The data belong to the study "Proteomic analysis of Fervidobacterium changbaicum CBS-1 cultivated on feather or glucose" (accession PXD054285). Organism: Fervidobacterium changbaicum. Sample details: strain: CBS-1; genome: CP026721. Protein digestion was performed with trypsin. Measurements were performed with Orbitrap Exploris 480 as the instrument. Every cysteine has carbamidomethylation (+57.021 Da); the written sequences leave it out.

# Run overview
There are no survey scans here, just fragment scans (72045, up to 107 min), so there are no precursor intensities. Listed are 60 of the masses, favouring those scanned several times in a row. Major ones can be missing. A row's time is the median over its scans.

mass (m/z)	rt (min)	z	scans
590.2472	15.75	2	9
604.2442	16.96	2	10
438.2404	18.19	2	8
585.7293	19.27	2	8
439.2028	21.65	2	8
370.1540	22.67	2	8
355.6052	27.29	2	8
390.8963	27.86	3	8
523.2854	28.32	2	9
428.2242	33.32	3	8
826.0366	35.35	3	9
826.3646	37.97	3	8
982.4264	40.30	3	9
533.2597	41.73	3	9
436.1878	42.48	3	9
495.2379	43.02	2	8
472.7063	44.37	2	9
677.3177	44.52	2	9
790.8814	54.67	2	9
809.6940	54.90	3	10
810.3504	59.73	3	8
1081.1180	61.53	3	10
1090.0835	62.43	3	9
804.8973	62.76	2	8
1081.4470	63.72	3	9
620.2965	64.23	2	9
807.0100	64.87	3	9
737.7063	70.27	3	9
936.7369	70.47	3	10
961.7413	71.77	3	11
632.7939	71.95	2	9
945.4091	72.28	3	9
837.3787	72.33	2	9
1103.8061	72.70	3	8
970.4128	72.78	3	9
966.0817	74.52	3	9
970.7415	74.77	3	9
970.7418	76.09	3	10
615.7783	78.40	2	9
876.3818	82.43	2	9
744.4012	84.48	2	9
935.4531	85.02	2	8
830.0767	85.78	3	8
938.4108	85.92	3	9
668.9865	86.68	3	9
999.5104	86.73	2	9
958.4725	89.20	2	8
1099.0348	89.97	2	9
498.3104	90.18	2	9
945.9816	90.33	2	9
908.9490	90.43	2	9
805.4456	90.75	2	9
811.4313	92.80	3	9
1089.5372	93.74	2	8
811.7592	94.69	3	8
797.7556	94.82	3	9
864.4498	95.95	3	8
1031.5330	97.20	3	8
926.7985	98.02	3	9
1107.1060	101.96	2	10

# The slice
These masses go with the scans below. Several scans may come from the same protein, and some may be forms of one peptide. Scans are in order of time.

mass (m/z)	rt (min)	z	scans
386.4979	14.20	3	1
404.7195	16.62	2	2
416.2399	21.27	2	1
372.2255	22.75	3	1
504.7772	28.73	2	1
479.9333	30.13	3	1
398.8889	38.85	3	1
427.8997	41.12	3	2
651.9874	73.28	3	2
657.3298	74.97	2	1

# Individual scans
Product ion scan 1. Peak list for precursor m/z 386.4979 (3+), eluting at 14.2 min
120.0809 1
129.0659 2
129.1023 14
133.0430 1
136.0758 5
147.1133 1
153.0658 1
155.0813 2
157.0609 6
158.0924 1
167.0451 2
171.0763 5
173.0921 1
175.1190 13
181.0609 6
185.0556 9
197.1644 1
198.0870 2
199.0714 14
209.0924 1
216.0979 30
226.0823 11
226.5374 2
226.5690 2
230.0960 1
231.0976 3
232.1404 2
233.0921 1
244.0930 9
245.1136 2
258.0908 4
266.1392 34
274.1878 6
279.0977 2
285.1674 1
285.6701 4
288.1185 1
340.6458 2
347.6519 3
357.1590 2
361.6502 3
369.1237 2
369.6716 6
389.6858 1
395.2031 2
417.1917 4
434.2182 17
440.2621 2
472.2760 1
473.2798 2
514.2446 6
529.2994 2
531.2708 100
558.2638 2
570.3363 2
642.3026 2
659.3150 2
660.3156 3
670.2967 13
Possible identities:
- SNCHTYYGR	0.85
Peak identities: 133.0430 C(cam) immonium | 136.0758 Y immonium | 158.0924 y1-NH3 | 175.1190 y1 | 185.0556 b2-NH3 | 232.1404 y2 | 389.6858 y6-H2O^2 | 395.2031 y3 | 558.2638 y4 | 659.3150 y5

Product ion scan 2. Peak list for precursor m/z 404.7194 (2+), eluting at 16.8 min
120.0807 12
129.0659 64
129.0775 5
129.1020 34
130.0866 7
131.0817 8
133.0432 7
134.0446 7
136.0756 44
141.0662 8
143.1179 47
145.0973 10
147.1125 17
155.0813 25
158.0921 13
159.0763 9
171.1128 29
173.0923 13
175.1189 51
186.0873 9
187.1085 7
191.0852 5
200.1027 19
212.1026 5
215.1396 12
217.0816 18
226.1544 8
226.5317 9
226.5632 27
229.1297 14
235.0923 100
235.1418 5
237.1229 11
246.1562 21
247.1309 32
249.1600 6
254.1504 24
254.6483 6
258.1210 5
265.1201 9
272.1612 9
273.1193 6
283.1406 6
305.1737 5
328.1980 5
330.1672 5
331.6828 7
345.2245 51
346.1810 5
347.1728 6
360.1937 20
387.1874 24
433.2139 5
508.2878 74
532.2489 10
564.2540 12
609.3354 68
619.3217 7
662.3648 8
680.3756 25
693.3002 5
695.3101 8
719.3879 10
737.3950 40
Possible identities:
- AGATYVAR	0.99
Peak identities: 129.0659 b2 | 136.0756 Y immonium | 143.1179 int(VA-CO) | 145.0973 int(AT-CO) | 155.0813 int(AT-H2O) | 158.0921 y1-NH3 | 171.1128 int(VA) | 173.0923 int(AT) | 175.1189 y1 | 200.1027 b3 | 229.1297 y2-NH3 | 237.1229 int(TY-CO) | 246.1562 y2 | 254.6483 y4^2 | 265.1201 int(TY) | 283.1406 b4-H2O | 305.1737 y5^2 | 328.1980 y3-NH3 | 331.6828 y6-H2O^2 | 345.2245 y3 | 360.1937 y7-H2O^2 | 508.2878 y4 | 609.3354 y5 | 662.3648 y6-H2O | 680.3756 y6 | 719.3879 y7-H2O | 737.3950 y7

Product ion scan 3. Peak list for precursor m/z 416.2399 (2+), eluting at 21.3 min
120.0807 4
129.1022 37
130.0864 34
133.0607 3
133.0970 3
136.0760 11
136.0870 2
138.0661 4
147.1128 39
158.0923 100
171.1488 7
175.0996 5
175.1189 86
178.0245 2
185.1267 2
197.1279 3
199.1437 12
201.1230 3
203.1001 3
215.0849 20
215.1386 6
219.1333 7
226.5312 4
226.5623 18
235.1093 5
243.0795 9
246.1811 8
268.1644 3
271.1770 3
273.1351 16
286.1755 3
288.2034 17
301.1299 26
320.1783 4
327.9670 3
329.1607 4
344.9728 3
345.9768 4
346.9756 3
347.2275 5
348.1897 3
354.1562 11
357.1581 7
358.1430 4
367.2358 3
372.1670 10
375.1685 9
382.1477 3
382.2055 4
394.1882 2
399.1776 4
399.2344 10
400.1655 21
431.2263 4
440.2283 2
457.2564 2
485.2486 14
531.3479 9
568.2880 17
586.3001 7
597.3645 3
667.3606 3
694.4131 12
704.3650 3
Possible identities:
- HYALTVK	0.99
Peak identities: 129.1022 y1-H2O | 130.0864 y1-NH3 | 136.0760 Y immonium | 147.1128 y1 | 246.1811 y2 | 268.1644 int(ALT-H2O) | 273.1351 a2 | 286.1755 int(ALT) | 301.1299 b2 | 347.2275 y3 | 348.1897 int(YAL) | 354.1562 b3-H2O | 372.1670 b3 | 457.2564 a4 | 485.2486 b4 | 531.3479 y5 | 568.2880 b5-H2O | 586.3001 b5 | 667.3606 b6-H2O | 694.4131 y6

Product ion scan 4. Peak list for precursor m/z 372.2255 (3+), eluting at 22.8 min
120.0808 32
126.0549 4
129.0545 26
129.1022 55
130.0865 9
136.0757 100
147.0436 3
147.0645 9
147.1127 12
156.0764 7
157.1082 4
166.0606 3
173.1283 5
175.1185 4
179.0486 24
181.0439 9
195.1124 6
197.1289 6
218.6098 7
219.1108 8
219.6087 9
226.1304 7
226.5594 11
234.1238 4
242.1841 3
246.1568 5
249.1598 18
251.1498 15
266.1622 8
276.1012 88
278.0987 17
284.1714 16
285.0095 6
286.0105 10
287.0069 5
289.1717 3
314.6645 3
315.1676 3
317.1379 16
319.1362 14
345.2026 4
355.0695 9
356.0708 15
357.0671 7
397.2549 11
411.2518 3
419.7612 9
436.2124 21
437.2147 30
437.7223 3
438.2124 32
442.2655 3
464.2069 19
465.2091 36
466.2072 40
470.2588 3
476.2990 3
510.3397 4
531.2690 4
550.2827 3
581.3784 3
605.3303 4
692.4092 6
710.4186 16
Possible identities:
- YIKEALLHK	0.99
Peak identities: 129.1022 y1-H2O | 130.0865 y1-NH3 | 136.0757 Y immonium | 147.1127 y1 | 249.1598 a2 | 266.1622 y2-H2O | 284.1714 y2 | 397.2549 y3 | 411.2518 y7-NH3^2 | 419.7612 y7^2 | 442.2655 int(IKEA) | 476.2990 y8^2 | 510.3397 y4 | 581.3784 y5 | 605.3303 b5 | 692.4092 y6-H2O | 710.4186 y6

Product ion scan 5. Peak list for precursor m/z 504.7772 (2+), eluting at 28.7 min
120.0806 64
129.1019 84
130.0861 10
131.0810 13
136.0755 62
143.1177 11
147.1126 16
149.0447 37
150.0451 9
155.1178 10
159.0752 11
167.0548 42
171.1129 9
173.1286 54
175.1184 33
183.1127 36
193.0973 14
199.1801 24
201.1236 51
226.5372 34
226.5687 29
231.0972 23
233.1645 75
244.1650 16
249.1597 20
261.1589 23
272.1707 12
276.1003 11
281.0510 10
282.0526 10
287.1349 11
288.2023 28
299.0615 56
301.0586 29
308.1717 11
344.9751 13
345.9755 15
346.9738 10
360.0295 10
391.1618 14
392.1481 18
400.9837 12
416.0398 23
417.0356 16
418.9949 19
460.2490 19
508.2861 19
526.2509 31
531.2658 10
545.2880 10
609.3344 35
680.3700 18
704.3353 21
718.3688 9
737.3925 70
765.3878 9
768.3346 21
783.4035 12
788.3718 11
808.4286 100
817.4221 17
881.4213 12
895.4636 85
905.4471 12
Relative to scan 2, the neutral mass is about 200.12 Da heavier. Recurring here: scan 2's y1, y4, y5, y6 and y7.
Possible identities:
- LSAGATYVAR	0.99
Peak identities: 136.0755 Y immonium | 173.1286 a2 | 175.1184 y1 | 183.1127 b2-H2O | 201.1236 b2 | 244.1650 a3 | 287.1349 int(SAGA) | 508.2861 y4 | 609.3344 y5 | 680.3700 y6 | 737.3925 y7 | 808.4286 y8 | 895.4636 y9

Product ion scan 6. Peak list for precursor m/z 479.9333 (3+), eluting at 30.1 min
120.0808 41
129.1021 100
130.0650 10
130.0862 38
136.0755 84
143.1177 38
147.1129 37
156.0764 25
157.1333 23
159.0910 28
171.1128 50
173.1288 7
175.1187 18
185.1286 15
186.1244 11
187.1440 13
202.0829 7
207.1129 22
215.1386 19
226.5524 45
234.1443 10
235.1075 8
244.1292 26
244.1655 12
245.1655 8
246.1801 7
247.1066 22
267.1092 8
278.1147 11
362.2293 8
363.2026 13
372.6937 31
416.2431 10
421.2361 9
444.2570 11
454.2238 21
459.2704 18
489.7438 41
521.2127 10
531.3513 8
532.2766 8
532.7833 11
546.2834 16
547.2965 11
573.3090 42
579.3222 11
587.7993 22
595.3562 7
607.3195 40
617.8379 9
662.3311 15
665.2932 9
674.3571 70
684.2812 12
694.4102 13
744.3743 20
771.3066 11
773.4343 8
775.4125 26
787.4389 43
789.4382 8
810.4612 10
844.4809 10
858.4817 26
Compared with scan 3, this peptide measures about 606.31 Da heavier. The peaks in common include that scan's y1, y2, y5 and y6.
Possible identities:
- RSTVYHYALTVK	0.99
Peak identities: 129.1021 y1-H2O | 130.0862 y1-NH3 | 136.0755 Y immonium | 147.1129 y1 | 246.1801 y2 | 372.6937 b6^2 | 416.2431 y7^2 | 444.2570 b4 | 454.2238 b7^2 | 489.7438 b8^2 | 531.3513 y5 | 546.2834 b9^2 | 547.2965 y9^2 | 579.3222 a5 | 587.7993 b10-H2O^2 | 607.3195 b5 | 694.4102 y6 | 744.3743 b6

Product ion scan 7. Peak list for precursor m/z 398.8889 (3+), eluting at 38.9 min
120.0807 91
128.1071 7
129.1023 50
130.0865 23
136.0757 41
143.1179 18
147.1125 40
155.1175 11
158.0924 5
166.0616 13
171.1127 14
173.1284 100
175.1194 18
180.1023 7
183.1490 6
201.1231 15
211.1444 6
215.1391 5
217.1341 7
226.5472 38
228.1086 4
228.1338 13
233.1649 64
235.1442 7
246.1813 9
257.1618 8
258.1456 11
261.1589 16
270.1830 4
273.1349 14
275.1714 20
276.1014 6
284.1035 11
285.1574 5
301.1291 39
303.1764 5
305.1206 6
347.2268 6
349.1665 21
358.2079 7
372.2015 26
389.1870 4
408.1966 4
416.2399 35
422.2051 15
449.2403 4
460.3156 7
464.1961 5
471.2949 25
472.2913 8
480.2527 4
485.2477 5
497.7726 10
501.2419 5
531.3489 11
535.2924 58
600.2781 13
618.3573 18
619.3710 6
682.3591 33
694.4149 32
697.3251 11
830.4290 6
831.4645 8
Compared with scan 6, the neutral mass is about 243.13 Da lighter. Shared peaks include that scan's y1, y2, y5, y6 and y7^2. Shifted by that mass: that scan's b4 to 201.1231 (b2 here), b6 to 501.2419 (b4 here).
Possible identities:
- TVYHYALTVK	0.99
Peak identities: 129.1023 y1-H2O | 130.0865 y1-NH3 | 136.0757 Y immonium | 147.1125 y1 | 173.1284 a2 | 201.1231 b2 | 246.1813 y2 | 347.2268 y3 | 416.2399 y7^2 | 449.2403 int(YALT) | 460.3156 y4 | 485.2477 int(HYAL) | 497.7726 y8^2 | 501.2419 b4 | 531.3489 y5 | 694.4149 y6 | 830.4290 b7-H2O | 831.4645 y7

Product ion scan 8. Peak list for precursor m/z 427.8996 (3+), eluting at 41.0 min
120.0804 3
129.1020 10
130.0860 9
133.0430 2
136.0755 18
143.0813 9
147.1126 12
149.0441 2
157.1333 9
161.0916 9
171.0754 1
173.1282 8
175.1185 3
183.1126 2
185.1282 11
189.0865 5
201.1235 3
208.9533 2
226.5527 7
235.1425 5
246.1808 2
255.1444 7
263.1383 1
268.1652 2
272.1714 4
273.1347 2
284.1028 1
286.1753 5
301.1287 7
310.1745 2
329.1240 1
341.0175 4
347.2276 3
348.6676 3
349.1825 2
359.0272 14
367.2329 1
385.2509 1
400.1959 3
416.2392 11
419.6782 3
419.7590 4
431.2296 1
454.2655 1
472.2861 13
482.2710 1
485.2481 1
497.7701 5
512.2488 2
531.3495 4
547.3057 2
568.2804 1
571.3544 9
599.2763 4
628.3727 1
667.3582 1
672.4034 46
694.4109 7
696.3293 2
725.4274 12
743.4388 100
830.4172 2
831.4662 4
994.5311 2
Relative to scan 7, the neutral mass is about 87.03 Da heavier. Shared peaks include scan 7's y1, y2, y3, y5, y6, y7, y7^2 and y8^2.
Possible identities:
- STVYHYALTVK	0.99
Peak identities: 129.1020 y1-H2O | 130.0860 y1-NH3 | 136.0755 Y immonium | 147.1126 y1 | 161.0916 a2 | 171.0754 b2-H2O | 189.0865 b2 | 246.1808 y2 | 268.1652 int(ALT-H2O) | 286.1753 int(ALT) | 347.2276 y3 | 400.1959 int(VYH) | 416.2392 y7^2 | 485.2481 int(HYAL) | 497.7701 y8^2 | 531.3495 y5 | 547.3057 y9^2 | 694.4109 y6 | 831.4662 y7 | 994.5311 y8

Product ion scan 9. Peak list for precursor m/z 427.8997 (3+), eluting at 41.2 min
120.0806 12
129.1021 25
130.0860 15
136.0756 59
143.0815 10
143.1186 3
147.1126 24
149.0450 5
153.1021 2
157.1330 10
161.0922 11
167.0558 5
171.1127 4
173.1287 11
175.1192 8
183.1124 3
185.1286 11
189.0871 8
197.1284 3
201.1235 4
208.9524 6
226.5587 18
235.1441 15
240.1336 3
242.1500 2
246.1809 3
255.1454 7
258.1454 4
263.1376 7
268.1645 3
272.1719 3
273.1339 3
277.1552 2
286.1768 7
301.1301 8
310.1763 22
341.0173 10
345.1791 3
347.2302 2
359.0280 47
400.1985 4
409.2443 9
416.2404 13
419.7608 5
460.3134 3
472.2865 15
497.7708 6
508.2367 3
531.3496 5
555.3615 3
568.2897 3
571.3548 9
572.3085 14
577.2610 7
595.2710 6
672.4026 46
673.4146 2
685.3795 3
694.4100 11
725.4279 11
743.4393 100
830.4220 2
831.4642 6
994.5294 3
The same precursor as scan 8 and at about the same time. Recurring here: that scan's y2, y3, y5, y6, y7, y7^2, y8 and y8^2.
Possible identities:
- STVYHYALTVK	0.99
Peak identities: 129.1021 y1-H2O | 130.0860 y1-NH3 | 136.0756 Y immonium | 147.1126 y1 | 161.0922 a2 | 189.0871 b2 | 246.1809 y2 | 268.1645 int(ALT-H2O) | 286.1768 int(ALT) | 347.2302 y3 | 400.1985 int(VYH) | 416.2404 y7^2 | 460.3134 y4 | 497.7708 y8^2 | 531.3496 y5 | 568.2897 b10^2 | 694.4100 y6 | 831.4642 y7 | 994.5294 y8

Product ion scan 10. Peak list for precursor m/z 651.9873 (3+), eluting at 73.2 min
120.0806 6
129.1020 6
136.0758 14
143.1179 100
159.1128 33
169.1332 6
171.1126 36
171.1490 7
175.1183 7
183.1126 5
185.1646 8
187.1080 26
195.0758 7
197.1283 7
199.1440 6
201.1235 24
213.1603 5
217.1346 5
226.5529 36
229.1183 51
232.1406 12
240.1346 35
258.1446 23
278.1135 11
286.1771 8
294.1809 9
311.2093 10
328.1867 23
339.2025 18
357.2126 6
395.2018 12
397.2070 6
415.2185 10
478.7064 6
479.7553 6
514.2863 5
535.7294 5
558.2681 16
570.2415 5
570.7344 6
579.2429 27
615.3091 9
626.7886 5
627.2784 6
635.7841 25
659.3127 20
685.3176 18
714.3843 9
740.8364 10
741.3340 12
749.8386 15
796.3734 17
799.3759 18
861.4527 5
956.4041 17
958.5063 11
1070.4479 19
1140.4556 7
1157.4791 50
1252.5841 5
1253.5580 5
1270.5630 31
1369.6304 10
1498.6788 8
Against scan 1, the neutral mass is about 796.47 Da heavier. The peaks in common include that scan's y1, y2, y3, y4 and y5.
Possible identities:
- GISVVEVLSNCHTYYGR	0.99
Peak identities: 136.0758 Y immonium | 143.1179 a2 | 159.1128 int(SV-CO) | 171.1126 b2 | 171.1490 int(VV-CO) | 175.1183 y1 | 183.1126 int(IS-H2O) | 185.1646 int(VL-CO) | 187.1080 int(SV) | 199.1440 int(VV) | 201.1235 int(IS) | 213.1603 int(VL) | 229.1183 int(VE) | 232.1406 y2 | 240.1346 b3-H2O | 258.1446 b3 | 286.1771 int(SVV) | 328.1867 int(VVE) | 339.2025 b4-H2O | 357.2126 b4 | 395.2018 y3 | 415.2185 int(SVVE) | 478.7064 y7^2 | 535.7294 y8^2 | 558.2681 y4 | 570.2415 y9-H2O^2 | 570.7344 y9-NH3^2 | 579.2429 y9^2 | 635.7841 y10^2 | 659.3127 y5 | 685.3176 y11^2 | 740.8364 y12-H2O^2 | 741.3340 y12-NH3^2 | 749.8386 y12^2 | 796.3734 y6 | 799.3759 y13^2 | 956.4041 y7 | 1070.4479 y8 | 1140.4556 y9-NH3 | 1157.4791 y9 | 1270.5630 y10 | 1369.6304 y11 | 1498.6788 y12

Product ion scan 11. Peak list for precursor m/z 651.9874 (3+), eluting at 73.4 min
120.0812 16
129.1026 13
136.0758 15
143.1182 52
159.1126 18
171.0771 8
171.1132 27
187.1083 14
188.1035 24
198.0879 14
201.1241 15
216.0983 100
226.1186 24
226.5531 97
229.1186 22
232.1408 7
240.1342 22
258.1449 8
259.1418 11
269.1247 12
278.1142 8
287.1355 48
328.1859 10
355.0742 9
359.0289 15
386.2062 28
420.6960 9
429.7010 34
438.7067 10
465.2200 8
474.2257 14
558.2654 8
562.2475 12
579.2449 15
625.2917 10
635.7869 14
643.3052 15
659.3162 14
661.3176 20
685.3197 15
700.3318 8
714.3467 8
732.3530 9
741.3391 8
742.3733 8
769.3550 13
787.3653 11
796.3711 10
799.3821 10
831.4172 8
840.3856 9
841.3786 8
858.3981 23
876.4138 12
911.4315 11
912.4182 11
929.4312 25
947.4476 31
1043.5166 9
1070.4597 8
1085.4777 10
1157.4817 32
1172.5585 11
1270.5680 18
The same precursor as scan 10 and at about the same time. Recurring here: scan 10's y6, y8, y9, y9^2, y10, y10^2, y11^2 and y13^2.
Possible identities:
- GISVVEVLSNCHTYYGR	0.99
Peak identities: 136.0758 Y immonium | 143.1182 a2 | 171.1132 b2 | 232.1408 y2 | 240.1342 b3-H2O | 258.1449 b3 | 328.1859 int(VVE) | 558.2654 y4 | 579.2449 y9^2 | 635.7869 y10^2 | 659.3162 y5 | 685.3197 y11^2 | 796.3711 y6 | 799.3821 y13^2 | 1070.4597 y8 | 1157.4817 y9 | 1270.5680 y10

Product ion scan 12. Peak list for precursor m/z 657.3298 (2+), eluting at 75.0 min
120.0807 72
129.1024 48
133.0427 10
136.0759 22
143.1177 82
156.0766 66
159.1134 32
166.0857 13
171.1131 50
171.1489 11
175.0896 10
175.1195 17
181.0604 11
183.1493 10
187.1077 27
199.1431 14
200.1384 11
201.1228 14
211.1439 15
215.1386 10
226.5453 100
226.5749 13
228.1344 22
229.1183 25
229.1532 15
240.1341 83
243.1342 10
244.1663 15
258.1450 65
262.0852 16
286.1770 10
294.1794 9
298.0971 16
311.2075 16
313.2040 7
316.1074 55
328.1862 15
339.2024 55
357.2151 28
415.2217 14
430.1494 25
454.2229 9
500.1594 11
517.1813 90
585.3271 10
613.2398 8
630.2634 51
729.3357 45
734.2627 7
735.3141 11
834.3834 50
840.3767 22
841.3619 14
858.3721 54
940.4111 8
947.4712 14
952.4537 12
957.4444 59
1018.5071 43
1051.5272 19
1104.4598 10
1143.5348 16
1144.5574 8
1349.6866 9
Compared with scan 10, this peptide measures about 640.30 Da lighter. The peaks in common include that scan's b2, b3 and b4. Moved by the same mass: that scan's y6 to 156.0766 (y1 here), y7 to 316.1074 (y2 here), y8 to 430.1494 (y3 here), y9 to 517.1813 (y4 here), y10 to 630.2634 (y5 here).
Possible identities:
- GISVVEVLSNCH	0.99
Peak identities: 133.0427 C(cam) immonium | 143.1177 a2 | 156.0766 y1 | 159.1134 int(SV-CO) | 171.1131 b2 | 171.1489 int(VV-CO) | 187.1077 int(SV) | 199.1431 int(VV) | 201.1228 int(IS) | 229.1183 int(VE) | 240.1341 b3-H2O | 258.1450 b3 | 286.1770 int(SVV) | 298.0971 y2-H2O | 316.1074 y2 | 328.1862 int(VVE) | 339.2024 b4-H2O | 357.2151 b4 | 415.2217 int(SVVE) | 430.1494 y3 | 500.1594 y4-NH3 | 517.1813 y4 | 585.3271 b6 | 613.2398 y5-NH3 | 630.2634 y5 | 729.3357 y6 | 840.3767 y7-H2O | 841.3619 y7-NH3 | 858.3721 y7 | 940.4111 y8-NH3 | 957.4444 y8 | 1143.5348 y10

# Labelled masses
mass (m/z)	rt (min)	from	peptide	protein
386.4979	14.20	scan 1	SNCHTYYGR	2-oxoacid:ferredoxin oxidoreductase subunit beta (A0ABX5QQT6)
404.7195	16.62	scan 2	AGATYVAR	2-oxoacid:ferredoxin oxidoreductase subunit beta (A0ABX5QQT6)
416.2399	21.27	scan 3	HYALTVK	2-oxoacid:ferredoxin oxidoreductase subunit beta (A0ABX5QQT6)
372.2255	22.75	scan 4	YIKEALLHK	2-oxoacid:ferredoxin oxidoreductase subunit beta (A0ABX5QQT6)
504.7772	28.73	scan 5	LSAGATYVAR	2-oxoacid:ferredoxin oxidoreductase subunit beta (A0ABX5QQT6)
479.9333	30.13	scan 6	RSTVYHYALTVK	2-oxoacid:ferredoxin oxidoreductase subunit beta (A0ABX5QQT6)
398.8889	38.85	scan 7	TVYHYALTVK	2-oxoacid:ferredoxin oxidoreductase subunit beta (A0ABX5QQT6)
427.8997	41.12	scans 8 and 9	STVYHYALTVK	2-oxoacid:ferredoxin oxidoreductase subunit beta (A0ABX5QQT6)
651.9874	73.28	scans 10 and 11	GISVVEVLSNCHTYYGR	2-oxoacid:ferredoxin oxidoreductase subunit beta (A0ABX5QQT6)
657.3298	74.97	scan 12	GISVVEVLSNCH	2-oxoacid:ferredoxin oxidoreductase subunit beta (A0ABX5QQT6)

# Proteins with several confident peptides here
- Scans 1, 2, 3, 4, 5, 6, 7, 8, 9, 10, 11 and 12: 10 peptides of 2-oxoacid:ferredoxin oxidoreductase subunit beta (CBS1_03135, A0ABX5QQT6). These scans cover residues 163-209 of its 274 residues.